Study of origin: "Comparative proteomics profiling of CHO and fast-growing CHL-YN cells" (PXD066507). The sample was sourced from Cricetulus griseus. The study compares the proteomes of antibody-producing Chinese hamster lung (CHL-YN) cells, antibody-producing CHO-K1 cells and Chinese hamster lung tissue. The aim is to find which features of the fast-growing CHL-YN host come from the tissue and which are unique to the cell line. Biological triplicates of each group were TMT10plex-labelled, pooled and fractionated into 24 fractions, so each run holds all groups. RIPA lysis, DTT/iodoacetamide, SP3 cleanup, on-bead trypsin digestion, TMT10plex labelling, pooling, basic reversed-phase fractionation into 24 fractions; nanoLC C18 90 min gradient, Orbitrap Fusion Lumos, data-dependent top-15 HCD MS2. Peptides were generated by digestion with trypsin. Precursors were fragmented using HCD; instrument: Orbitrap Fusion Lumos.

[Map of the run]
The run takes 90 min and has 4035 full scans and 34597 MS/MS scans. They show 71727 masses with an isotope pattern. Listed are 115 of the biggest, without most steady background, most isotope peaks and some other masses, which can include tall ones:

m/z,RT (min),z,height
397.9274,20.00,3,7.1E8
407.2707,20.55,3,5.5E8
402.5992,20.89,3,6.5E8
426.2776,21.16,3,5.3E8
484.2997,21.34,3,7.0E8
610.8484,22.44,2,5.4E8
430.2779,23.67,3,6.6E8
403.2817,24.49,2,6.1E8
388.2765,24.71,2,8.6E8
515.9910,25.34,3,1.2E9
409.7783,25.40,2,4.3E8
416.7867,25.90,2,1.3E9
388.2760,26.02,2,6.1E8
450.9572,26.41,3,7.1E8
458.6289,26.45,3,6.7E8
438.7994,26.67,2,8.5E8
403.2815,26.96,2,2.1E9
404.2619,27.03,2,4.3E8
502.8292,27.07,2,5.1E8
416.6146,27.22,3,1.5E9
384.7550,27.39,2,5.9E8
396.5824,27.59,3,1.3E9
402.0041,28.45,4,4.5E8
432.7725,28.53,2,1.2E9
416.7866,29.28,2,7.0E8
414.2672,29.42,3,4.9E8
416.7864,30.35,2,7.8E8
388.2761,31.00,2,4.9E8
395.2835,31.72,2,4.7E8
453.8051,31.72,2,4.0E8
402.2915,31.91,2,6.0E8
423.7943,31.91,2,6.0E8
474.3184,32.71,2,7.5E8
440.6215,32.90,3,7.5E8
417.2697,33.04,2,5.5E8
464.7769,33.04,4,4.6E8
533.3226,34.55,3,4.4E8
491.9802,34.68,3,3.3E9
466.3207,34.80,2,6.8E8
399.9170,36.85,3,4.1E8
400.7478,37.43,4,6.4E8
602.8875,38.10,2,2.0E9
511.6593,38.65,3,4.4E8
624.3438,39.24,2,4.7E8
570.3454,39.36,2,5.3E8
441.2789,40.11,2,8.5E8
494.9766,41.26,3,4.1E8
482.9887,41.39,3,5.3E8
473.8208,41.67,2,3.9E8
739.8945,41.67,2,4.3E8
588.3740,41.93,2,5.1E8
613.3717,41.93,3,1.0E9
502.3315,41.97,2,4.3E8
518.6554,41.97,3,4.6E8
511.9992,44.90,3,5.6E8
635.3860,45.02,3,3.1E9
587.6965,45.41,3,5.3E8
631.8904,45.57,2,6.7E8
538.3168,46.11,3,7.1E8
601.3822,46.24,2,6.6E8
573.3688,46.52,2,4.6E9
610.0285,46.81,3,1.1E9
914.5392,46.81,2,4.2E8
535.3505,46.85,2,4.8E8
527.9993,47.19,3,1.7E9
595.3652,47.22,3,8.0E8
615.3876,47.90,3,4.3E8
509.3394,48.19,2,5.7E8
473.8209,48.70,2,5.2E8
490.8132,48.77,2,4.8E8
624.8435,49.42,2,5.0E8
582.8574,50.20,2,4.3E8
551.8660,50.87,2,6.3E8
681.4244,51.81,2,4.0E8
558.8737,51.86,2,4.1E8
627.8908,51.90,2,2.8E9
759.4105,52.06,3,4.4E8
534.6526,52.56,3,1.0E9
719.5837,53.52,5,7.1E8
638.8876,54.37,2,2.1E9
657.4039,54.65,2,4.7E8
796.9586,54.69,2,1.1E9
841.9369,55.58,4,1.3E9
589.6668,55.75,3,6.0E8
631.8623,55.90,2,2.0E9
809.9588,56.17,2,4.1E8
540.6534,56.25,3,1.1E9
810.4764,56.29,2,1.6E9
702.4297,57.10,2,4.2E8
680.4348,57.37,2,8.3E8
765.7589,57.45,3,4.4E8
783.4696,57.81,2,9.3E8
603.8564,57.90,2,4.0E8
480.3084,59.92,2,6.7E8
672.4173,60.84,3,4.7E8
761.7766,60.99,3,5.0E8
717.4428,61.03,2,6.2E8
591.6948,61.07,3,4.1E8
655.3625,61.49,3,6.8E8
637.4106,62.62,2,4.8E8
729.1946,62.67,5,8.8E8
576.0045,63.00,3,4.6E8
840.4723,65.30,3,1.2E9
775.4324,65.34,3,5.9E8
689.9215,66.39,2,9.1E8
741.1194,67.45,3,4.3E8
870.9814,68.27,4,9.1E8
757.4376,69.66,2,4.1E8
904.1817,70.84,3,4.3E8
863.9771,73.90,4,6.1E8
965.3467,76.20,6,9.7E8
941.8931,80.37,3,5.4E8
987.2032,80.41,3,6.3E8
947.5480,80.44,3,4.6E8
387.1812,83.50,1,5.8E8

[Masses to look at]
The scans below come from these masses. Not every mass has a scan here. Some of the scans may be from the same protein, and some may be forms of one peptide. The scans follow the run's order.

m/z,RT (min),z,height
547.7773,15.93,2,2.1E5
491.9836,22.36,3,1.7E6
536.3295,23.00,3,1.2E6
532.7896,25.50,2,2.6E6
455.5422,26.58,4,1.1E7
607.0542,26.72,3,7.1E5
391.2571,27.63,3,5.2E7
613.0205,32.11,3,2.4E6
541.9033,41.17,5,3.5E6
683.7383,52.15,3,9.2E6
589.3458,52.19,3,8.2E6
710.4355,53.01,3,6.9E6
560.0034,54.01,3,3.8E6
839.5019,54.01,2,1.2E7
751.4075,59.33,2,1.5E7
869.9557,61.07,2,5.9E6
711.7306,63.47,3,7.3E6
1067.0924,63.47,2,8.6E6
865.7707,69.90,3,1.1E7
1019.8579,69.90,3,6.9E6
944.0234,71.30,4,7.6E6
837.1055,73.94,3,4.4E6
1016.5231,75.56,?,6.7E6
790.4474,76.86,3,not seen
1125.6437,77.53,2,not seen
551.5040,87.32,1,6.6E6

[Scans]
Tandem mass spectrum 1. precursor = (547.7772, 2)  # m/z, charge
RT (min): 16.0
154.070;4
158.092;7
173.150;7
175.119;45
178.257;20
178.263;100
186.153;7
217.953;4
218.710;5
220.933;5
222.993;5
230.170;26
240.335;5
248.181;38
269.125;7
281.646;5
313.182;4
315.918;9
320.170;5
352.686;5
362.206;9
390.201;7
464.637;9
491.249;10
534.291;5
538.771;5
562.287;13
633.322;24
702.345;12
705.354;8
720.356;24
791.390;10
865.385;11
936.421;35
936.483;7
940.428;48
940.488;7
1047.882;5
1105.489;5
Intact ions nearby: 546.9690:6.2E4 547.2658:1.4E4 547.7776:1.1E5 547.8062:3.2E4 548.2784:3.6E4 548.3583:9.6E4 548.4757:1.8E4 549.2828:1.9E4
Peaks accounted for: {"175.119": "y1 +R", "705.354": "y7", "390.201": "b1 +[+229.1629]-C[+57.0215]", "491.249": "b2 +T", "562.287": "b3 +A", "633.322": "b4 +A", "720.356": "b5 +S", "791.390": "b6 +A", "158.092": "y1-NH3", "702.345": "b5-H2O", "362.206": "a1", "534.291": "a3", "538.771": "precursor-H2O^2", "230.170": "whole tag"}
ID: [+229.1629]-C[+57.0215]TAASAER
How sure: 99%
Runners-up: n/a

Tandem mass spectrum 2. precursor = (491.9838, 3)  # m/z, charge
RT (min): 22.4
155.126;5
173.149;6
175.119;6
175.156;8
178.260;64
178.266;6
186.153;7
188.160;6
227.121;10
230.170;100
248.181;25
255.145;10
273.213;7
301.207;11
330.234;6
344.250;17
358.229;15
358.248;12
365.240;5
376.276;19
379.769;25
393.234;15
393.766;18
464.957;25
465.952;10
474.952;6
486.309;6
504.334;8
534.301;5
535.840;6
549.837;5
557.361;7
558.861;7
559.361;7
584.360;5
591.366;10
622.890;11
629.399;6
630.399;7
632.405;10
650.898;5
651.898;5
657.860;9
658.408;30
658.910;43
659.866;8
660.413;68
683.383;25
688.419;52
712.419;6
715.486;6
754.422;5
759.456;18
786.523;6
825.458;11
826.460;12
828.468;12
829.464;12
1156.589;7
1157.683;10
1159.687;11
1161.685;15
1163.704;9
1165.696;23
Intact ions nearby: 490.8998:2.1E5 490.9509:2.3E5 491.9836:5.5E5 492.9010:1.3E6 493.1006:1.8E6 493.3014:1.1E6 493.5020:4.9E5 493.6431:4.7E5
Peaks accounted for: {"376.276": "y1 +K[+229.1629]", "504.334": "y2 +Q", "591.366": "y3 +S", "688.419": "y4 +P", "759.456": "y5 +A", "558.861": "y6^2 +K[+229.1629]", "358.229": "b1 +[+229.1629]-Q", "715.486": "b2 +K[+229.1629]", "358.248": "b2^2", "786.523": "b3 +A", "393.766": "b3^2", "549.837": "b6^2 +PSQ", "330.234": "a1", "486.309": "precursor-NH3^3", "230.170": "whole tag", "559.361": "y6^2+i"}
ID: [+229.1629]-QK[+229.1629]APSQK[+229.1629]
How sure: 99%
Runners-up: n/a

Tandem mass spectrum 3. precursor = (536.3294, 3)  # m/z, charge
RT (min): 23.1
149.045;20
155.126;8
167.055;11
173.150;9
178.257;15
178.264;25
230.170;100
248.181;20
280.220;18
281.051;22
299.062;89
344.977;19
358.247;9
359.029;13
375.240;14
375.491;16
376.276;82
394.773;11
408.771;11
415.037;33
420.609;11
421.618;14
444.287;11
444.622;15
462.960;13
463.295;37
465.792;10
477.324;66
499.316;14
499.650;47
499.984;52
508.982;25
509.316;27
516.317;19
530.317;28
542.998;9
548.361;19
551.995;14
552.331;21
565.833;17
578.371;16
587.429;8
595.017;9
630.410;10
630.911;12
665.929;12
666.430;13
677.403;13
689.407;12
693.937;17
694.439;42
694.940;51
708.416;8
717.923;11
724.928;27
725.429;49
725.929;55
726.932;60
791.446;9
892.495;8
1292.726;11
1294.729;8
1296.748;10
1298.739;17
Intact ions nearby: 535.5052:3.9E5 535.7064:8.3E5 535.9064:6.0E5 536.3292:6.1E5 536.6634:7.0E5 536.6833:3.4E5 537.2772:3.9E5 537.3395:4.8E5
Peaks accounted for: {"376.276": "y1 +K[+229.1629]", "477.324": "y2 +T", "548.361": "y3 +A", "677.403": "y4 +E", "791.446": "y5 +N", "892.495": "y6 +T", "587.429": "b1 +[+229.1629]-K[+229.1629]", "358.247": "b2^2 +Q", "408.771": "b3^2 +T", "465.792": "b4^2 +N", "530.317": "b5^2 +E", "565.833": "b6^2 +A", "230.170": "whole tag"}
ID: [+229.1629]-K[+229.1629]QTNEATK[+229.1629]
How sure: 99%
Runners-up: n/a

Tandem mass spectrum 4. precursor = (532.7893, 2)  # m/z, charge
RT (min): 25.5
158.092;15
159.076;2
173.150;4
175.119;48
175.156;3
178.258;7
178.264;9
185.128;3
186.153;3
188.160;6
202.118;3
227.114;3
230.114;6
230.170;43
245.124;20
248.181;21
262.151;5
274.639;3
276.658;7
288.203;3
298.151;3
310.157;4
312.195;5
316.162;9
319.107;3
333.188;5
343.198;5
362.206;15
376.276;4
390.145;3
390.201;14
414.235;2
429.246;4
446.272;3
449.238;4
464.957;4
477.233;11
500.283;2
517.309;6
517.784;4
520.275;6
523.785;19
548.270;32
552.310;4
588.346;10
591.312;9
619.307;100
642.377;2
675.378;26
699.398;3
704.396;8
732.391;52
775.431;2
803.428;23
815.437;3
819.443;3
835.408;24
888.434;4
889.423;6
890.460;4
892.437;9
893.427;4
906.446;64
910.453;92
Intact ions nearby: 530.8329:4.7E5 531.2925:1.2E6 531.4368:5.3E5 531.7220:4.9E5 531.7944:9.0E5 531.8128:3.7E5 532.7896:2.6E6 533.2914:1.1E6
Peaks accounted for: {"175.119": "y1 +R", "262.151": "y2 +S", "333.188": "y3 +A", "446.272": "y4 +L", "517.309": "y5 +A", "588.346": "y6 +A", "675.378": "y7 +S", "390.201": "b1 +[+229.1629]-C[+57.0215]", "477.233": "b2 +S", "548.270": "b3 +A", "619.307": "b4 +A", "732.391": "b5 +L", "803.428": "b6 +A", "890.460": "b7 +S", "158.092": "y1-NH3", "245.124": "y2-NH3", "316.162": "y3-NH3", "429.246": "y4-NH3", "500.283": "y5-NH3", "362.206": "a1", "449.238": "a2", "520.275": "a3", "591.312": "a4", "704.396": "a5", "775.431": "a6", "523.785": "precursor-H2O^2", "159.076": "int SA", "185.128": "int AL", "230.114": "int SAA", "343.198": "int SAAL", "230.170": "whole tag"}
ID: [+229.1629]-C[+57.0215]SAALASR
How sure: 99%
Runners-up: n/a

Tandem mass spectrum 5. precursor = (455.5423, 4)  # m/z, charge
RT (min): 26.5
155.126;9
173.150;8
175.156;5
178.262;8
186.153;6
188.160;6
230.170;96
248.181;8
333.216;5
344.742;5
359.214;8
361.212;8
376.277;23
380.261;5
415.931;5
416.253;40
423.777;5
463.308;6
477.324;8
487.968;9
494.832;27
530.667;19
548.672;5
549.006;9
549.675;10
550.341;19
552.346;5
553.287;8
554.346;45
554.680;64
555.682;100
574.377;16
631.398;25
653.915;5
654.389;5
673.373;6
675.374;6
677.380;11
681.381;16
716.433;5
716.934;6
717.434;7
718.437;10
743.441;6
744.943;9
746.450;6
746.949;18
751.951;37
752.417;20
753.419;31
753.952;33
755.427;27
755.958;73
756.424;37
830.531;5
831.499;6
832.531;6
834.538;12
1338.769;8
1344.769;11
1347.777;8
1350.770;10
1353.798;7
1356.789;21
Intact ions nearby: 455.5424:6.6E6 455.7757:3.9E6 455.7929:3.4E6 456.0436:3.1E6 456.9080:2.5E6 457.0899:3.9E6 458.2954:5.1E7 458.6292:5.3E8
Peaks accounted for: {"376.277": "y1 +K[+229.1629]", "477.324": "y2 +T", "574.377": "y3 +P", "631.398": "y4 +G", "494.832": "y5^2 +K[+229.1629]", "552.346": "y6^2 +D", "359.214": "b1 +[+229.1629]-E", "831.499": "b3 +K[+229.1629]D", "416.253": "b3^2", "415.931": "b5^3 +K[+229.1629]G", "230.170": "whole tag"}
ID: [+229.1629]-EK[+229.1629]DK[+229.1629]GPTK[+229.1629]
How sure: 90%
Runners-up: n/a

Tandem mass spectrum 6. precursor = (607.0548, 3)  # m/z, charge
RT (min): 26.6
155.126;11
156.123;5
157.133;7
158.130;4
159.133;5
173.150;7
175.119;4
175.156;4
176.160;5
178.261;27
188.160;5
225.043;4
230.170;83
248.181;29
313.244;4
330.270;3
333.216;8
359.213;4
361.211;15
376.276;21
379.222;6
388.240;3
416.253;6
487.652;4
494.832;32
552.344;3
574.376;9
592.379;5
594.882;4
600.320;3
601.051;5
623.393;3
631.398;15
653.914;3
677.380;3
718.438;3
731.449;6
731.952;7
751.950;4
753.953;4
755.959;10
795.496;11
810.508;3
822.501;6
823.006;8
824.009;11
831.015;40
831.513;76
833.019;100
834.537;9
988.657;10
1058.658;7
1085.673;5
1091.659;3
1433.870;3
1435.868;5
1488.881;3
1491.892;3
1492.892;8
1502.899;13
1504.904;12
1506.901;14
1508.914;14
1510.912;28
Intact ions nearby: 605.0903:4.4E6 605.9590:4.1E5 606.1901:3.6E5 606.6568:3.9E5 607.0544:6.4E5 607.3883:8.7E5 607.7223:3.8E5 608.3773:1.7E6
Same neutral mass as scan 5, in a different charge state and at about the same time. Shared peaks include scan 5's b1, b3^2, y1, y3, y4, y5^2 and y6^2.
Peaks accounted for: {"376.276": "y1 +K[+229.1629]", "574.376": "y3 +PT", "631.398": "y4 +G", "988.657": "y5 +K[+229.1629]", "494.832": "y5^2", "552.344": "y6^2 +D", "487.652": "y7^3 +K[+229.1629]", "359.213": "b1 +[+229.1629]-E", "416.253": "b3^2 +K[+229.1629]D", "594.882": "b4^2 +K[+229.1629]", "623.393": "b5^2 +G", "1085.673": "y6-H2O", "601.051": "precursor-H2O^3", "230.170": "whole tag"}
ID: [+229.1629]-EK[+229.1629]DK[+229.1629]GPTK[+229.1629]
How sure: 99%
Runners-up: n/a

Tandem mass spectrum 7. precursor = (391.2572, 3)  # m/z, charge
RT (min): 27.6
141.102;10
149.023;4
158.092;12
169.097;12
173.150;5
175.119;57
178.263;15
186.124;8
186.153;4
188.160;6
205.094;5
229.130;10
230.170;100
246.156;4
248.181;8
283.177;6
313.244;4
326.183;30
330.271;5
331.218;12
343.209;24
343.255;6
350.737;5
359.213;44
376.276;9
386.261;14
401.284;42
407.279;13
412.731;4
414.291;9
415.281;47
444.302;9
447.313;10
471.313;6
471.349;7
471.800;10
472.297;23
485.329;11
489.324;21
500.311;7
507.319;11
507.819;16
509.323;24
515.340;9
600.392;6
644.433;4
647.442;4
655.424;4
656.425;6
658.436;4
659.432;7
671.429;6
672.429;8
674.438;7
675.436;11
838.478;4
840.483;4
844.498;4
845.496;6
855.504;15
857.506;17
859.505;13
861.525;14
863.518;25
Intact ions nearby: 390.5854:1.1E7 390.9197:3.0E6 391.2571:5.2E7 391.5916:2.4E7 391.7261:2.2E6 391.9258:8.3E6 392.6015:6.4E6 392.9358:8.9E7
Peaks accounted for: no ion series assigned
ID: unknown

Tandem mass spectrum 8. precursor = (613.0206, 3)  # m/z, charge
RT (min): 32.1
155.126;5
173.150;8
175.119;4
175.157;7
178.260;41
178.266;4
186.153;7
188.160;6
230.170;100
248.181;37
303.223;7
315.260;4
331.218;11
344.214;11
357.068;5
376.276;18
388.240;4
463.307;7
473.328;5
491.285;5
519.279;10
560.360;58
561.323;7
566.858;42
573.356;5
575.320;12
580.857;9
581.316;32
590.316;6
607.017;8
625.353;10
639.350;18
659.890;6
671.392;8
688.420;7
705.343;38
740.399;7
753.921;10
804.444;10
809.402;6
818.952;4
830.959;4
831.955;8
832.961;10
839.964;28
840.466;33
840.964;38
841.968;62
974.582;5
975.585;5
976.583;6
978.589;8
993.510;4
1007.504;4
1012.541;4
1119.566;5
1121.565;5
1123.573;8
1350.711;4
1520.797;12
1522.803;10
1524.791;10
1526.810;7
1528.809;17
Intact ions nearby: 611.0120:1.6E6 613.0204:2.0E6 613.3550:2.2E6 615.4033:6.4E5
Peaks accounted for: {"376.276": "y1 +K[+229.1629]", "463.307": "y2 +S", "560.360": "y3 +P", "688.420": "y4 +Q", "566.858": "y6^2 +SK[+229.1629]", "659.890": "y8^2 +AD", "753.921": "y10^2 +GM", "331.218": "b1 +[+229.1629]-T", "388.240": "b2 +G", "519.279": "b3 +M", "590.316": "b4 +A", "705.343": "b5 +D", "575.320": "b7^2 +SK[+229.1629]", "639.350": "b8^2 +Q", "671.392": "y4-NH3", "303.223": "a1", "491.285": "a3", "607.017": "precursor-H2O^3", "573.356": "int SK[+229.1629]Q", "230.170": "whole tag"}
ID: [+229.1629]-TGMADSK[+229.1629]QPSK[+229.1629]
How sure: 99%
Runners-up: n/a

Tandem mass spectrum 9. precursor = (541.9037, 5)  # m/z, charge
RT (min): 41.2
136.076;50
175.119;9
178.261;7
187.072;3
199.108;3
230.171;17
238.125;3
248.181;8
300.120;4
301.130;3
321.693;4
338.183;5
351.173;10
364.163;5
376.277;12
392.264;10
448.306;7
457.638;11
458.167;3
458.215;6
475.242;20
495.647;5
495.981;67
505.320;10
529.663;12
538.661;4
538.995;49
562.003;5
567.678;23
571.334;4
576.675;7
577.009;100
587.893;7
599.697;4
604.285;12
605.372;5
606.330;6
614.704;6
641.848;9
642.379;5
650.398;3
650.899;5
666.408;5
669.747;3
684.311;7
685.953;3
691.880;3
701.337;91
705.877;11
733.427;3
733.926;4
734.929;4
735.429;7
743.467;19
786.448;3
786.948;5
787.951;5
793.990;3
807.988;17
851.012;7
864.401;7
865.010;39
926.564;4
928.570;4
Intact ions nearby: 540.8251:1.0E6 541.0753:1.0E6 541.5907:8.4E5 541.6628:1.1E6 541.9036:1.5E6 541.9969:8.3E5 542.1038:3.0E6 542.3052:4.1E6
Peaks accounted for: {"175.119": "y1 +R", "338.183": "y2 +Y", "475.242": "y3 +H", "238.125": "y3^2", "604.285": "y4 +E", "701.337": "y5 +P", "351.173": "y5^2", "864.401": "y6 +Y", "587.893": "b4^2", "392.264": "b4^3", "685.953": "b6^2 +PV", "457.638": "b6^3", "743.467": "b7^2 +D", "495.981": "b7^3", "807.988": "b8^2 +E", "538.995": "b8^3", "865.010": "b9^2 +N", "577.009": "b9^3", "614.704": "b10^3 +L", "458.215": "y3-NH3", "684.311": "y5-NH3", "301.130": "int HY", "364.163": "int PEH", "136.076": "Imm-Y", "230.171": "whole tag"}
ID: [+229.1629]-TK[+229.1629]K[+229.1629]EPVDENLYPEHYR
How sure: 99%
Runners-up: n/a

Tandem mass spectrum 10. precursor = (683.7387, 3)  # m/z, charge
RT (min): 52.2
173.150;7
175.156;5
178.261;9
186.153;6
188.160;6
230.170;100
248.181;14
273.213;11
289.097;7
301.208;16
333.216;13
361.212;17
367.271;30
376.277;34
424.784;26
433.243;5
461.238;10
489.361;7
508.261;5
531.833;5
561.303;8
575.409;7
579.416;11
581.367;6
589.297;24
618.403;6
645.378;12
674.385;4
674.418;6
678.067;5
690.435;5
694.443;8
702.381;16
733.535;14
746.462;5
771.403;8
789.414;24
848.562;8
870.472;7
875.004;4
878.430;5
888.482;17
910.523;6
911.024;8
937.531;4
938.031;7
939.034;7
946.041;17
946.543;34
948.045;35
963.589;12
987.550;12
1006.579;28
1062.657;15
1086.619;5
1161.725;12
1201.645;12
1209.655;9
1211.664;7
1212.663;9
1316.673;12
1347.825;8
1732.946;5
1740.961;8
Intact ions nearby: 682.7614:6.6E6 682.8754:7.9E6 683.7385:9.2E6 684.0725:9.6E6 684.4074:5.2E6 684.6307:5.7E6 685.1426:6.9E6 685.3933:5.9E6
Peaks accounted for: {"376.277": "y1 +K[+229.1629]", "733.535": "y2 +K[+229.1629]", "367.271": "y2^2", "848.562": "y3 +D", "424.784": "y3^2", "963.589": "y4 +D", "1062.657": "y5 +V", "531.833": "y5^2", "1161.725": "y6 +V", "581.367": "y6^2", "1347.825": "y8 +SV", "674.418": "y8^2", "875.004": "y11^2 +C[+57.0215]QL", "301.208": "b1 +[+229.1629]-A", "461.238": "b2 +C[+57.0215]", "589.297": "b3 +Q", "702.381": "b4 +L", "789.414": "b5 +S", "888.482": "b6 +V", "987.550": "b7 +V", "1086.619": "b8 +V", "1201.645": "b9 +D", "1316.673": "b10 +D", "771.403": "b5-H2O", "870.472": "b6-H2O", "273.213": "a1", "433.243": "a2", "561.303": "a3", "674.385": "a4", "678.067": "precursor-NH3^3", "289.097": "int C[+57.0215]Q", "230.170": "whole tag"}
ID: [+229.1629]-AC[+57.0215]QLSVVVDDK[+229.1629]K[+229.1629]
How sure: 99%
Runners-up: n/a

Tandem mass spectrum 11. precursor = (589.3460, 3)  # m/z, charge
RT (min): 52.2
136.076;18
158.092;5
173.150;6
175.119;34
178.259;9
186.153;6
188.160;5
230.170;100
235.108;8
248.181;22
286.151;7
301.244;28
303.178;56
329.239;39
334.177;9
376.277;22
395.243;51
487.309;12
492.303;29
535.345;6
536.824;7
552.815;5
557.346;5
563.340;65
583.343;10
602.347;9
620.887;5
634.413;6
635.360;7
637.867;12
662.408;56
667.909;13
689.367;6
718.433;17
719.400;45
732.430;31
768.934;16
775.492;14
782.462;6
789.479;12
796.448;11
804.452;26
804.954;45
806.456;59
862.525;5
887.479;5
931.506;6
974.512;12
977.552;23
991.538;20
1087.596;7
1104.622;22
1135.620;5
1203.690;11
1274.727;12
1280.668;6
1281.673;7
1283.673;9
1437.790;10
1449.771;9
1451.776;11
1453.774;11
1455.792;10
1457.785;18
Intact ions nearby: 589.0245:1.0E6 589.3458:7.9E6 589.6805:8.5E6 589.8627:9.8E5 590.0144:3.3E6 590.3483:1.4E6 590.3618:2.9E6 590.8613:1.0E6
Peaks accounted for: {"175.119": "y1 +R", "303.178": "y2 +Q", "789.479": "y4 +K[+229.1629]E", "395.243": "y4^2", "991.538": "y6 +SD", "1104.622": "y7 +L", "552.815": "y7^2", "1203.690": "y8 +V", "602.347": "y8^2", "1274.727": "y9 +A", "637.867": "y9^2", "1437.790": "y10 +Y", "719.400": "y10^2", "329.239": "b1 +[+229.1629]-V", "492.303": "b2 +Y", "563.340": "b3 +A", "662.408": "b4 +V", "775.492": "b5 +L", "862.525": "b6 +S", "977.552": "b7 +D", "667.909": "b8^2 +K[+229.1629]", "732.430": "b9^2 +E", "158.092": "y1-NH3", "286.151": "y2-NH3", "887.479": "y5-NH3", "974.512": "y6-NH3", "1087.596": "y7-NH3", "301.244": "a1", "535.345": "a3", "634.413": "a4", "583.343": "precursor-H2O^3", "235.108": "int YA", "334.177": "int YAV", "487.309": "int K[+229.1629]E", "689.367": "int SDK[+229.1629]E", "136.076": "Imm-Y", "230.170": "whole tag"}
ID: [+229.1629]-VYAVLSDK[+229.1629]EQR
How sure: 99%
Runners-up: n/a

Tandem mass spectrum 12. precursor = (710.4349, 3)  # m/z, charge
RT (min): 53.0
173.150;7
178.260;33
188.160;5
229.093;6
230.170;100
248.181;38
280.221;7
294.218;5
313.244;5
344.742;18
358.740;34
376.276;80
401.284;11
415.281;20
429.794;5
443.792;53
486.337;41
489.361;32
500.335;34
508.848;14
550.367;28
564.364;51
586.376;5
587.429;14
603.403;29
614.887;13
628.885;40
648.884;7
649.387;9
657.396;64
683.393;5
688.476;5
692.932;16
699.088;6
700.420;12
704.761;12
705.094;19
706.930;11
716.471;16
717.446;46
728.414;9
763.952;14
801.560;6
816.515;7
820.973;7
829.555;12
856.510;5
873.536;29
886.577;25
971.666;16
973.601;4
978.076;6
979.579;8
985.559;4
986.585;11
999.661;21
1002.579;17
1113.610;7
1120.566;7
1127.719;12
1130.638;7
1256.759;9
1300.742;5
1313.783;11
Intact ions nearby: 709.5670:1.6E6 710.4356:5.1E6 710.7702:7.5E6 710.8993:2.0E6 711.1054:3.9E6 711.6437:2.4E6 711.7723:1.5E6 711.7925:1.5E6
Peaks accounted for: {"376.276": "y1 +K[+229.1629]", "489.361": "y2 +L", "603.403": "y3 +N", "717.446": "y4 +N", "816.515": "y5 +V", "873.536": "y6 +G", "1002.579": "y7 +E", "1130.638": "y8 +Q", "1300.742": "y10 +GL", "587.429": "b1 +[+229.1629]-K[+229.1629]", "294.218": "b1^2", "716.471": "b2 +E", "358.740": "b2^2", "829.555": "b3 +L", "415.281": "b3^2", "886.577": "b4 +G", "443.792": "b4^2", "999.661": "b5 +L", "500.335": "b5^2", "1127.719": "b6 +Q", "564.364": "b6^2", "1256.759": "b7 +E", "628.885": "b7^2", "1313.783": "b8 +G", "657.396": "b8^2", "706.930": "b9^2 +V", "763.952": "b10^2 +N", "820.973": "b11^2 +N", "586.376": "y3-NH3", "700.420": "y4-NH3", "856.510": "y6-NH3", "985.559": "y7-NH3", "1113.610": "y8-NH3", "648.884": "b8-NH3^2", "688.476": "a2", "801.560": "a3", "971.666": "a5", "704.761": "precursor-NH3^3", "229.093": "int NN", "230.170": "whole tag", "649.387": "b8-NH3^2+i", "705.094": "precursor-NH3^3+i"}
ID: [+229.1629]-K[+229.1629]ELGLQEGVNNLK[+229.1629]
How sure: 99%
Runners-up: n/a

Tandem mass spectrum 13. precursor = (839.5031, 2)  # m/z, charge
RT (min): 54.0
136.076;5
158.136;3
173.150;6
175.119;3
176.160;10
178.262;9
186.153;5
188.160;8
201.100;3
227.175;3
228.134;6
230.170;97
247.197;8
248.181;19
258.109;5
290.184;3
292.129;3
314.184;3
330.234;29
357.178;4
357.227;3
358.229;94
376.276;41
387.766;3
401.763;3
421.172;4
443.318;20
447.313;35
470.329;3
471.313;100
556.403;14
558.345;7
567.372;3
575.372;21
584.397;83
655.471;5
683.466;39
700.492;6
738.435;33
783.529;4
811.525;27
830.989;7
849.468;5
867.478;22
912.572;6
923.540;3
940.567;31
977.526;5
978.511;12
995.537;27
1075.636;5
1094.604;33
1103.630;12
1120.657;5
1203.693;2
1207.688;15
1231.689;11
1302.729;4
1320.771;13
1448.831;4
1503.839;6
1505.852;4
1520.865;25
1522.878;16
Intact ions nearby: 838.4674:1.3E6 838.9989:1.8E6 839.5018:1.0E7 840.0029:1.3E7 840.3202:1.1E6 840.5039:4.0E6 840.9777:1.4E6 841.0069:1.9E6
Peaks accounted for: {"376.276": "y1 +K[+229.1629]", "447.313": "y2 +A", "575.372": "y3 +Q", "738.435": "y4 +Y", "867.478": "y5 +E", "995.537": "y6 +Q", "1094.604": "y7 +V", "1207.688": "y8 +I", "1320.771": "y9 +L", "358.229": "b1 +[+229.1629]-Q", "471.313": "b2 +L", "584.397": "b3 +I", "683.466": "b4 +V", "811.525": "b5 +Q", "940.567": "b6 +E", "1103.630": "b7 +Y", "1231.689": "b8 +Q", "1302.729": "b9 +A", "558.345": "y3-NH3", "849.468": "y5-H2O", "977.526": "y6-H2O", "978.511": "y6-NH3", "567.372": "b3-NH3", "923.540": "b6-NH3", "330.234": "a1", "443.318": "a2", "556.403": "a3", "655.471": "a4", "783.529": "a5", "912.572": "a6", "1075.636": "a7", "1203.693": "a8", "830.989": "precursor-NH3^2", "227.175": "int LI", "228.134": "int VQ", "258.109": "int QE", "292.129": "int YQ", "357.178": "int VQE", "421.172": "int QEY", "136.076": "Imm-Y", "230.170": "whole tag"}
ID: [+229.1629]-QLIVQEYQAK[+229.1629]
How sure: 99%
Runners-up: n/a

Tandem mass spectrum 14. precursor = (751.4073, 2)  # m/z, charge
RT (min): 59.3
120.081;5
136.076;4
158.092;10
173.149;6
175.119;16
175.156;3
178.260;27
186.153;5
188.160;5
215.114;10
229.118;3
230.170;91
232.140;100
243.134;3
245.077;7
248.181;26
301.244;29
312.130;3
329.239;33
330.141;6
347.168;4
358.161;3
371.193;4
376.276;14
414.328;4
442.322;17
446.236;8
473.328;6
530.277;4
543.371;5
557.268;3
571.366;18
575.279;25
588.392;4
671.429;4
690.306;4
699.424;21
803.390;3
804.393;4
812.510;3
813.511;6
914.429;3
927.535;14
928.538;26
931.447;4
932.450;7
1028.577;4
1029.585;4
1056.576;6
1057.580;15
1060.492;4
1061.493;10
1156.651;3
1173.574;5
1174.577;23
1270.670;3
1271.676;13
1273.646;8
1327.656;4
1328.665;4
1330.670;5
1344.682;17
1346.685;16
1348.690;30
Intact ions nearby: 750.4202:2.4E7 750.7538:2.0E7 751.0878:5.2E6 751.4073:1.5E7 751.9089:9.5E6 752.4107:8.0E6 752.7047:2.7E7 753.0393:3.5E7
Peaks accounted for: {"175.119": "y1 +R", "232.140": "y2 +G", "347.168": "y3 +D", "446.236": "y4 +V", "575.279": "y5 +E", "690.306": "y6 +D", "803.390": "y7 +L", "931.447": "y8 +Q", "1060.492": "y9 +E", "1173.574": "y10 +L", "329.239": "b1 +[+229.1629]-V", "442.322": "b2 +L", "571.366": "b3 +E", "699.424": "b4 +Q", "812.510": "b5 +L", "927.535": "b6 +D", "1056.576": "b7 +E", "1270.670": "b9 +VD", "158.092": "y1-NH3", "215.114": "y2-NH3", "330.141": "y3-NH3", "557.268": "y5-H2O", "914.429": "y8-NH3", "301.244": "a1", "414.328": "a2", "543.371": "a3", "671.429": "a4", "1028.577": "a7", "229.118": "int LD", "243.134": "int LE", "245.077": "int DE", "358.161": "int LDE", "371.193": "int LEQ", "230.170": "whole tag", "1029.585": "a7+i"}
ID: [+229.1629]-VLEQLDEVDGR
How sure: 99%
Runners-up: n/a

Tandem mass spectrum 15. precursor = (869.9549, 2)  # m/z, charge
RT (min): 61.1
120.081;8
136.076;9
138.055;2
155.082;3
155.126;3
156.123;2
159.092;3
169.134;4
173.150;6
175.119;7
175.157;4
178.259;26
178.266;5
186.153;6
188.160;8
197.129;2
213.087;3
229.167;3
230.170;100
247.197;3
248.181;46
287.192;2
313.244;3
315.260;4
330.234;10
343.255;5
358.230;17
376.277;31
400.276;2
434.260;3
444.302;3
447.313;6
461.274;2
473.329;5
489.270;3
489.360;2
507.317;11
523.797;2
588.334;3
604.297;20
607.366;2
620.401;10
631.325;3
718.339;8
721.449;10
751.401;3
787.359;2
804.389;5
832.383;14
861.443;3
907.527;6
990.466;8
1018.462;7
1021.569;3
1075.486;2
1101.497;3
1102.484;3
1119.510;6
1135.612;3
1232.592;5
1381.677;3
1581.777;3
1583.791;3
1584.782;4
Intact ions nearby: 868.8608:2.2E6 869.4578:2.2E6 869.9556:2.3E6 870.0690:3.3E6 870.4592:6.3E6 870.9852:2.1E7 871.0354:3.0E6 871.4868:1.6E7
Peaks accounted for: {"376.277": "y1 +K[+229.1629]", "507.317": "y2 +M", "620.401": "y3 +L", "721.449": "y4 +T", "907.527": "y5 +W", "1021.569": "y6 +N", "1135.612": "y7 +N", "1381.677": "y9 +MD", "358.230": "b1 +[+229.1629]-Q", "489.270": "b2 +M", "604.297": "b3 +D", "718.339": "b4 +N", "832.383": "b5 +N", "1018.462": "b6 +W", "1119.510": "b7 +T", "1232.592": "b8 +L", "1101.497": "b7-H2O", "1102.484": "b7-NH3", "330.234": "a1", "461.274": "a2", "804.389": "a5", "990.466": "a6", "861.443": "precursor-NH3^2", "159.092": "Imm-W", "230.170": "whole tag"}
ID: [+229.1629]-QMDNNWTLMK[+229.1629]
How sure: 99%
Runners-up: n/a

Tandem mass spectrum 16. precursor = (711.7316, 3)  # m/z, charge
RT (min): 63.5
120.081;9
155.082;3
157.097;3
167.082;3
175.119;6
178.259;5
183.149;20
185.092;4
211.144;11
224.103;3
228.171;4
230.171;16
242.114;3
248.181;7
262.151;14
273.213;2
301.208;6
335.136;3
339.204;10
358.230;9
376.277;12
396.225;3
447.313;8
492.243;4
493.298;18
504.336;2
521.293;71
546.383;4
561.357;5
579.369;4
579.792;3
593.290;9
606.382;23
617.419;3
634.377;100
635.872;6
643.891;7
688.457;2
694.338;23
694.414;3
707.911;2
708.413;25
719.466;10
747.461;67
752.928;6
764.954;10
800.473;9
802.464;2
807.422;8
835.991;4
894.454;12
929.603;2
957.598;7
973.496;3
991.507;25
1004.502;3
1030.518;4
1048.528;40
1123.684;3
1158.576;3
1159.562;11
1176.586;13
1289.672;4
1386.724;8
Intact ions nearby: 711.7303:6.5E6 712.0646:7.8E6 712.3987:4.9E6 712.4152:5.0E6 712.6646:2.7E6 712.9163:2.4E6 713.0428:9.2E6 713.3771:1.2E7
Peaks accounted for: {"175.119": "y1 +R", "262.151": "y2 +S", "492.243": "y4 +TE", "593.290": "y5 +T", "694.338": "y6 +T", "807.422": "y7 +L", "894.454": "y8 +S", "991.507": "y9 +P", "1048.528": "y10 +G", "1176.586": "y11 +Q", "1289.672": "y12 +L", "1386.724": "y13 +P", "301.208": "b1 +[+229.1629]-A", "358.230": "b2 +G", "521.293": "b3 +Y", "634.377": "b4 +I", "747.461": "b5 +I", "957.598": "b7 +PL", "973.496": "y9-H2O", "1030.518": "y10-H2O", "1158.576": "y11-H2O", "1159.562": "y11-NH3", "579.792": "y11-H2O^2", "273.213": "a1", "493.298": "a3", "606.382": "a4", "719.466": "a5", "929.603": "a7", "155.082": "int GP", "157.097": "int PS-CO", "167.082": "int PS-H2O", "183.149": "int IP-CO", "185.092": "int PS", "211.144": "int IP", "224.103": "int GPS-H2O", "242.114": "int GPS", "339.204": "int PLQ", "396.225": "int PLQG", "230.171": "whole tag"}
ID: [+229.1629]-AGYIIPLQGPSLTTTESR
How sure: 99%
Runners-up: n/a

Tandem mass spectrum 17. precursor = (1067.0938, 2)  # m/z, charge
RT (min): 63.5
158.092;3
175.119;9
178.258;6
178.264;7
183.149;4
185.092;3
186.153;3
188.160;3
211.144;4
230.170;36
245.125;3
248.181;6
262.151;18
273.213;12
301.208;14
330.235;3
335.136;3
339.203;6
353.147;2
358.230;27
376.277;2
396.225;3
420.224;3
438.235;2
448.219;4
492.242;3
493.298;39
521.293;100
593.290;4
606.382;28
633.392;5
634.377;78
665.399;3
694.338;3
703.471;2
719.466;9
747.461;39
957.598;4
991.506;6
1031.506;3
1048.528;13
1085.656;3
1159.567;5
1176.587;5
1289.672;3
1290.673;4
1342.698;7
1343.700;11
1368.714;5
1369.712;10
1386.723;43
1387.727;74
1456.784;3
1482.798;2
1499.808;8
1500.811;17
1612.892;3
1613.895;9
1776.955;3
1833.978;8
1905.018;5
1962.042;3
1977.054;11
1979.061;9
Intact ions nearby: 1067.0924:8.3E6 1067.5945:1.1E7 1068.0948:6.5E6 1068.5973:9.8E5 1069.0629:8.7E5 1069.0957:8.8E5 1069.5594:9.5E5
Same neutral mass as scan 16, in a different charge state and at about the same time. Shared peaks include that scan's y4, y5, y6, y9, y10, y11, y12 and y13.
Peaks accounted for: {"175.119": "y1 +R", "262.151": "y2 +S", "492.242": "y4 +TE", "593.290": "y5 +T", "694.338": "y6 +T", "991.506": "y9 +PSL", "1048.528": "y10 +G", "1176.587": "y11 +Q", "1289.672": "y12 +L", "1386.723": "y13 +P", "1499.808": "y14 +I", "1612.892": "y15 +I", "301.208": "b1 +[+229.1629]-A", "358.230": "b2 +G", "521.293": "b3 +Y", "634.377": "b4 +I", "747.461": "b5 +I", "957.598": "b7 +PL", "1085.656": "b8 +Q", "158.092": "y1-NH3", "245.125": "y2-NH3", "1031.506": "y10-NH3", "1159.567": "y11-NH3", "1368.714": "y13-H2O", "273.213": "a1", "330.235": "a2", "493.298": "a3", "606.382": "a4", "719.466": "a5", "183.149": "int IP-CO", "185.092": "int PS", "211.144": "int IP", "339.203": "int PLQ", "396.225": "int PLQG", "230.170": "whole tag", "1290.673": "y12+i"}
ID: [+229.1629]-AGYIIPLQGPSLTTTESR
How sure: 99%
Runners-up: n/a

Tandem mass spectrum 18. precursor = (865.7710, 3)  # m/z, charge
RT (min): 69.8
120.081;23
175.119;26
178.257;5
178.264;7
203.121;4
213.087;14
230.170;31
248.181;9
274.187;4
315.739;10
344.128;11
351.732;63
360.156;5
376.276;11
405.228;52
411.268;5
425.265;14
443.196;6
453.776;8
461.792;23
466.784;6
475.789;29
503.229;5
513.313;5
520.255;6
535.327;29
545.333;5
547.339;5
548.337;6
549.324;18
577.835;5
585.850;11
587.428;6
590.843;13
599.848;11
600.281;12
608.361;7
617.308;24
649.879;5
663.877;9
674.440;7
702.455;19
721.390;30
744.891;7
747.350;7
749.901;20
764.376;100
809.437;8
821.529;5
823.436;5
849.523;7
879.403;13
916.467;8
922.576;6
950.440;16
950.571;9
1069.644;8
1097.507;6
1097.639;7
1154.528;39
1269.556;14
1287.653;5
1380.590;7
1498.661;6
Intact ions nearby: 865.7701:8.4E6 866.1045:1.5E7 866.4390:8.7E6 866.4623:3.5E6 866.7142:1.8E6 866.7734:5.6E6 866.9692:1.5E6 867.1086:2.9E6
Peaks accounted for: {"175.119": "y1 +R", "274.187": "y2 +V", "405.228": "y3 +M", "520.255": "y4 +D", "617.308": "y5 +P", "764.376": "y6 +F", "879.403": "y7 +D", "950.440": "y8 +A", "1097.507": "y9 +F", "1154.528": "y10 +G", "1269.556": "y11 +D", "1498.661": "y13 +TQ", "587.428": "b1 +[+229.1629]-K[+229.1629]", "702.455": "b2 +D", "351.732": "b2^2", "849.523": "b3 +F", "425.265": "b3^2", "950.571": "b4 +T", "475.789": "b4^2", "1097.639": "b5 +F", "549.324": "b5^2", "599.848": "b6^2 +T", "663.877": "b7^2 +Q", "721.390": "b8^2 +D", "749.901": "b9^2 +G", "823.436": "b10^2 +F", "916.467": "b12^2 +AD", "503.229": "y4-NH3", "600.281": "y5-NH3", "747.350": "y6-NH3", "1380.590": "y12-NH3", "466.784": "b4-H2O^2", "590.843": "b6-H2O^2", "821.529": "a3", "922.576": "a4", "1069.644": "a5", "213.087": "int PD", "344.128": "int PDM", "360.156": "int DFP", "443.196": "int PDMV", "120.081": "Imm-F", "230.170": "whole tag"}
ID: [+229.1629]-K[+229.1629]DFTFTQDGFADFPDMVR
How sure: 99%
Runners-up: n/a

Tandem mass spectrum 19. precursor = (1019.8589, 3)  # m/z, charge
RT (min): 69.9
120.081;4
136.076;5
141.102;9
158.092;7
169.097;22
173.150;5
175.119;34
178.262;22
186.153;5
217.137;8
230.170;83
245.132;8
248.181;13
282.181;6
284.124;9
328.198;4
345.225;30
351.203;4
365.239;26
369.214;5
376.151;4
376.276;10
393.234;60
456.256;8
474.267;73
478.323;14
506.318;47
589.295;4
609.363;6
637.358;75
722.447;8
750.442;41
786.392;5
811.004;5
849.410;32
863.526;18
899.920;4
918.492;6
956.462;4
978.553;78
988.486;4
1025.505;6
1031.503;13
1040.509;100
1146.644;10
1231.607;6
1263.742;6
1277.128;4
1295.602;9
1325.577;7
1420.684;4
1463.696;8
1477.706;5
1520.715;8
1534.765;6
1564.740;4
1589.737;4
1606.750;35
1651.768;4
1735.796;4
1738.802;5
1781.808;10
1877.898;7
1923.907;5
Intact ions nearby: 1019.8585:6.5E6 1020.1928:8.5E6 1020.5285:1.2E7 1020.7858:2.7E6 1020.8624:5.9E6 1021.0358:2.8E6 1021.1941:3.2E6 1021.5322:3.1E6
Peaks accounted for: {"175.119": "y1 +R", "345.225": "y3 +GL", "474.267": "y4 +E", "589.295": "y5 +D", "849.410": "y7 +PY", "899.920": "y17^2", "956.462": "y18^2 +I", "1040.509": "y20^2 +PA", "393.234": "b1 +[+229.1629]-Y", "506.318": "b2 +I", "637.358": "b3 +M", "750.442": "b4 +I", "863.526": "b5 +L", "978.553": "b6 +D", "1146.644": "b8 +PA", "158.092": "y1-NH3", "328.198": "y3-NH3", "456.256": "y4-H2O", "988.486": "y8-NH3", "1295.602": "y11-NH3", "1463.696": "y13-NH3", "1520.715": "y14-NH3", "1606.750": "y15-H2O", "1781.808": "y17-NH3", "1031.503": "y20-H2O^2", "365.239": "a1", "478.323": "a2", "609.363": "a3", "722.447": "a4", "141.102": "int PA-CO", "169.097": "int PA", "217.137": "int IM-CO", "245.132": "int IM", "282.181": "int PAI", "284.124": "int DPA", "369.214": "int PAIS", "376.151": "int PYD", "136.076": "Imm-Y", "230.170": "whole tag"}
ID: [+229.1629]-YIMILDPAISSSGPAGSYRPYDEGLR
How sure: 99%
Runners-up: n/a

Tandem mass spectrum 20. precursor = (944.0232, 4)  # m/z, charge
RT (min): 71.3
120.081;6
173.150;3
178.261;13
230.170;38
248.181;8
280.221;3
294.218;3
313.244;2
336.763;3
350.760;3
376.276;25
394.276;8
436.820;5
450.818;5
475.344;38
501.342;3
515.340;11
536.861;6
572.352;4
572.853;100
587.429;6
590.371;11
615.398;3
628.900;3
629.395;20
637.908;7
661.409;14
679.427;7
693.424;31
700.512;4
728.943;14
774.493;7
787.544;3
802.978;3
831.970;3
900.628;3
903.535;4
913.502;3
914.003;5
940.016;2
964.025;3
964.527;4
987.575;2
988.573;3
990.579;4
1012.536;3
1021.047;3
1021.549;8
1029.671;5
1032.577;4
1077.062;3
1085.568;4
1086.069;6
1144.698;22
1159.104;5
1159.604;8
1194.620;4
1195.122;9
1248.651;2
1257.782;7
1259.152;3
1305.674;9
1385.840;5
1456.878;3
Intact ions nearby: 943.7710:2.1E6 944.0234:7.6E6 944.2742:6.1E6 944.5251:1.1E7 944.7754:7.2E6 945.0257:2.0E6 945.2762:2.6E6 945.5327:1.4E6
Peaks accounted for: {"376.276": "y1 +K[+229.1629]", "475.344": "y2 +V", "590.371": "y3 +D", "661.409": "y4 +A", "774.493": "y5 +L", "903.535": "y6 +E", "1032.577": "y7 +E", "1248.651": "y9 +SE", "1305.674": "y10 +G", "831.970": "y11^2 +K[+229.1629]", "913.502": "y12^2 +Y", "964.025": "y13^2 +T", "1021.047": "y14^2 +N", "1085.568": "y15^2 +E", "1159.104": "y16^2 +F", "1194.620": "y17^2 +A", "587.429": "b1 +[+229.1629]-K[+229.1629]", "294.218": "b1^2", "700.512": "b2 +I", "350.760": "b2^2", "787.544": "b3 +S", "394.276": "b3^2", "900.628": "b4 +L", "450.818": "b4^2", "1029.671": "b5 +E", "515.340": "b5^2", "1144.698": "b6 +D", "572.853": "b6^2", "1257.782": "b7 +I", "629.395": "b7^2", "1385.840": "b8 +Q", "693.424": "b8^2", "1456.878": "b9 +A", "728.943": "b9^2", "1012.536": "y14-NH3^2", "1077.062": "y15-NH3^2", "120.081": "Imm-F", "230.170": "whole tag", "914.003": "y12^2+i", "964.527": "y13^2+i", "1086.069": "y15^2+i", "1159.604": "y16^2+i", "1195.122": "y17^2+i"}
ID: [+229.1629]-K[+229.1629]ISLEDIQAFENTYK[+229.1629]GSEEELADVK[+229.1629]
How sure: 99%
Runners-up: n/a

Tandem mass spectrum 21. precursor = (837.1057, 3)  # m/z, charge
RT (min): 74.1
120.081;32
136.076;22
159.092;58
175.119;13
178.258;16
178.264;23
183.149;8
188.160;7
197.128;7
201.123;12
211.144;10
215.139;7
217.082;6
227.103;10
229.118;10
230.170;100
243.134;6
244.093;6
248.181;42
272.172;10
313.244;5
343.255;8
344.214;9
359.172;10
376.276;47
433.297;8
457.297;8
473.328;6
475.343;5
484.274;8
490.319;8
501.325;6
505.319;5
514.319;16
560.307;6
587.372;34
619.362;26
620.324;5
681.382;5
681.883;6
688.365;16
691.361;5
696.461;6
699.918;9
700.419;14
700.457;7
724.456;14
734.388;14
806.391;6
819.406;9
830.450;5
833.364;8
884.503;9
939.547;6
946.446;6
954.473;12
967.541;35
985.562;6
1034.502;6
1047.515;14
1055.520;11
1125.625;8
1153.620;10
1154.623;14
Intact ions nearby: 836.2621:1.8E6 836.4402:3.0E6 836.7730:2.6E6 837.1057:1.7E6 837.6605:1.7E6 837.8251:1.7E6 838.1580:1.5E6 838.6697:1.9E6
Peaks accounted for: {"376.276": "y1 +K[+229.1629]", "505.319": "y2 +E", "619.362": "y4 +GG", "734.388": "y5 +D", "954.473": "y7 +GY", "1055.520": "y8 +T", "344.214": "b1 +[+229.1629]-N", "457.297": "b2 +L", "514.319": "b3 +G", "724.456": "b5 +PI", "967.541": "b7 +NE", "1153.620": "b8 +W", "696.461": "a5", "939.547": "a7", "1125.625": "a8", "244.093": "int GGE", "136.076": "Imm-Y", "159.092": "Imm-W", "230.170": "whole tag", "1154.623": "b8+i"}
ID: [+229.1629]-NLGPINEWWITGYDGGEK[+229.1629] at M+2
How sure: 99%
Runners-up: n/a

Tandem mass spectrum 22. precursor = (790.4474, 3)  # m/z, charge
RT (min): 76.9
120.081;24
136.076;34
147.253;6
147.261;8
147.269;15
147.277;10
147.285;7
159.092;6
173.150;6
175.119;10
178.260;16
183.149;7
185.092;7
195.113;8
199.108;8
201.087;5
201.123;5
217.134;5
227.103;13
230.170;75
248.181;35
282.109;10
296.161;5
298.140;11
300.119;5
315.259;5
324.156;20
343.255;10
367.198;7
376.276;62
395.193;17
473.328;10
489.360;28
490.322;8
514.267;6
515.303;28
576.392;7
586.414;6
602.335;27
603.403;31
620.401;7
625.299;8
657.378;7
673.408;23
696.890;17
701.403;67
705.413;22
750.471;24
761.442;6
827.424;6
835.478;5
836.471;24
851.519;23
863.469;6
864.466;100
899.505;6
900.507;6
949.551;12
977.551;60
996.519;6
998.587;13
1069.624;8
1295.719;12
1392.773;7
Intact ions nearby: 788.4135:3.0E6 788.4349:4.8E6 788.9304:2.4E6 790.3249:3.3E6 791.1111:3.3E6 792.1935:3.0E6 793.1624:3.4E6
Peaks accounted for: {"376.276": "y1 +K[+229.1629]", "489.360": "y2 +L", "603.403": "y3 +N", "750.471": "y4 +F", "851.519": "y5 +T", "998.587": "y6 +F", "1069.624": "y7 +A", "1295.719": "y9 +PE", "1392.773": "y10 +P", "696.890": "y10^2", "343.255": "b1 +[+229.1629]-I", "515.303": "b3 +GD", "602.335": "b4 +S", "701.403": "b5 +V", "864.466": "b6 +Y", "977.551": "b7 +L", "315.259": "a1", "673.408": "a5", "836.471": "a6", "949.551": "a7", "195.113": "int PP", "199.108": "int PE-CO", "201.087": "int EA", "227.103": "int PE", "298.140": "int PEA", "324.156": "int PPE", "395.193": "int PPEA", "120.081": "Imm-F", "136.076": "Imm-Y", "230.170": "whole tag"}
ID: [+229.1629]-IGDSVYLPPEAFTFNLK[+229.1629]
How sure: 99%
Runners-up: n/a

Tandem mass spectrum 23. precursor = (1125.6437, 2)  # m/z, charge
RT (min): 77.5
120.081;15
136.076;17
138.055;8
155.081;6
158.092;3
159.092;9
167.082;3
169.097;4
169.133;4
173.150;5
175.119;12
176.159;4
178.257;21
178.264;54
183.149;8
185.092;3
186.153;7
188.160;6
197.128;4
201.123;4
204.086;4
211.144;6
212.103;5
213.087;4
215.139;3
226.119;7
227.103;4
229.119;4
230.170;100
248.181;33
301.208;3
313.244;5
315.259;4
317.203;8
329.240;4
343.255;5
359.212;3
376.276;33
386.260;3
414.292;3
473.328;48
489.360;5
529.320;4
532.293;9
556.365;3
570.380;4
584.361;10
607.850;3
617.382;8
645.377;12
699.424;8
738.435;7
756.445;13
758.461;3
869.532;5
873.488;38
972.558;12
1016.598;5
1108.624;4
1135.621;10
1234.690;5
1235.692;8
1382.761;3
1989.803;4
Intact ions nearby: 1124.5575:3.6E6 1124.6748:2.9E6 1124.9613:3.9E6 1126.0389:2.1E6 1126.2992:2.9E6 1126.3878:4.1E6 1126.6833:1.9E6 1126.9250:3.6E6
Peaks accounted for: {"376.276": "y1 +K[+229.1629]", "473.328": "y2 +P", "699.424": "y4 +PE", "756.445": "y5 +G", "869.532": "y6 +L", "1016.598": "y7 +F", "317.203": "b1 +[+229.1629]-S", "532.293": "b4 +TGG", "645.377": "b5 +I", "758.461": "b6 +L", "873.488": "b7 +D", "972.558": "b8 +V", "1135.621": "b9 +Y", "1234.690": "b10 +V", "584.361": "y3-H2O", "738.435": "y5-H2O", "617.382": "a5", "120.081": "Imm-F", "136.076": "Imm-Y", "230.170": "whole tag"}
ID: [+229.1629]-STGGILDVYVFLGPEPK[+229.1629]
How sure: 99%
Runners-up: n/a

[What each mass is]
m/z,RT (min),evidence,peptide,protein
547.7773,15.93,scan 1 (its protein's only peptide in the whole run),[+229.1629]-C[+57.0215]TAASAER,Med24 (rests on one peptide)
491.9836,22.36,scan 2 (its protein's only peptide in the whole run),[+229.1629]-QK[+229.1629]APSQK[+229.1629],Rbm15 (rests on one peptide)
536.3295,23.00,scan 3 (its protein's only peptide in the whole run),[+229.1629]-K[+229.1629]QTNEATK[+229.1629],E3 ubiquitin-protein ligase UHRF (A0A061IA93) (rests on one peptide)
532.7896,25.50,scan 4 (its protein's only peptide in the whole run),[+229.1629]-C[+57.0215]SAALASR,Vkorc1l1 (rests on one peptide)
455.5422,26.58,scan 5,[+229.1629]-EK[+229.1629]DK[+229.1629]GPTK[+229.1629],DNA (cytosine-5)-methyltransferase 1 (A0A061I9I5)
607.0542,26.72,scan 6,[+229.1629]-EK[+229.1629]DK[+229.1629]GPTK[+229.1629],DNA (cytosine-5)-methyltransferase 1 (A0A061I9I5)
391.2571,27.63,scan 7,unknown,-
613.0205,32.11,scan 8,[+229.1629]-TGMADSK[+229.1629]QPSK[+229.1629],DNA (cytosine-5)-methyltransferase 1 (A0A061I9I5)
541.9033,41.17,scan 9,[+229.1629]-TK[+229.1629]K[+229.1629]EPVDENLYPEHYR,DNA (cytosine-5)-methyltransferase 1 (A0A061I9I5)
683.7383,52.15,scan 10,[+229.1629]-AC[+57.0215]QLSVVVDDK[+229.1629]K[+229.1629],DNA (cytosine-5)-methyltransferase 1 (A0A061I9I5)
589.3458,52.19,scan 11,[+229.1629]-VYAVLSDK[+229.1629]EQR,Dnajc9
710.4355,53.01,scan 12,[+229.1629]-K[+229.1629]ELGLQEGVNNLK[+229.1629],Dnajc9
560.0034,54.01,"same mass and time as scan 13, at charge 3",[+229.1629]-QLIVQEYQAK[+229.1629],Anxa3
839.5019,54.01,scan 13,[+229.1629]-QLIVQEYQAK[+229.1629],Anxa3
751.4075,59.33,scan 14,[+229.1629]-VLEQLDEVDGR,DNA (cytosine-5)-methyltransferase 1 (A0A061I9I5)
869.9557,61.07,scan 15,[+229.1629]-QMDNNWTLMK[+229.1629],Xpnpep1
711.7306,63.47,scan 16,[+229.1629]-AGYIIPLQGPSLTTTESR,Lysosomal alpha-glucosidase (A0A8C2QK49)
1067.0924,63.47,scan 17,[+229.1629]-AGYIIPLQGPSLTTTESR,Lysosomal alpha-glucosidase (A0A8C2QK49)
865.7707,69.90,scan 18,[+229.1629]-K[+229.1629]DFTFTQDGFADFPDMVR,Lysosomal alpha-glucosidase (A0A8C2QK49)
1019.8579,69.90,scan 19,[+229.1629]-YIMILDPAISSSGPAGSYRPYDEGLR,Lysosomal alpha-glucosidase (A0A8C2QK49)
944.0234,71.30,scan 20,[+229.1629]-K[+229.1629]ISLEDIQAFENTYK[+229.1629]GSEEELADVK[+229.1629],Dnajc9
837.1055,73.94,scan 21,[+229.1629]-NLGPINEWWITGYDGGEK[+229.1629] at M+2,DNA (cytosine-5)-methyltransferase 1 (A0A061I9I5)
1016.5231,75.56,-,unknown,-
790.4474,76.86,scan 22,[+229.1629]-IGDSVYLPPEAFTFNLK[+229.1629],DNA (cytosine-5)-methyltransferase 1 (A0A061I9I5)
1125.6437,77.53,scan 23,[+229.1629]-STGGILDVYVFLGPEPK[+229.1629],Lysosomal alpha-glucosidase (A0A8C2QK49)
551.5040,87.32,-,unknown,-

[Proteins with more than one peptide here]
- Scans 5, 6, 8, 9, 10, 14, 21 and 22: 7 peptides of DNA (cytosine-5)-methyltransferase 1 (H671_4g12469, A0A061I9I5). These scans cover residues 495-505, 865-882, 1017-1024, 1318-1328, 1343-1359, 1367-1382 and 1745-1756 of its 2024 residues.
- Scans 11, 12 and 20: 3 peptides of DnaJ homolog subfamily C member 9 (Dnajc9, A0A8C2LBF6). These scans cover residues 65-75, 107-131 and 205-217 of its 258 residues.
- Scans 16, 17, 18, 19 and 23: 4 peptides of Lysosomal alpha-glucosidase (A0A8C2QK49). These scans cover residues 328-344, 408-425, 434-459 and 819-836 of its 951 residues.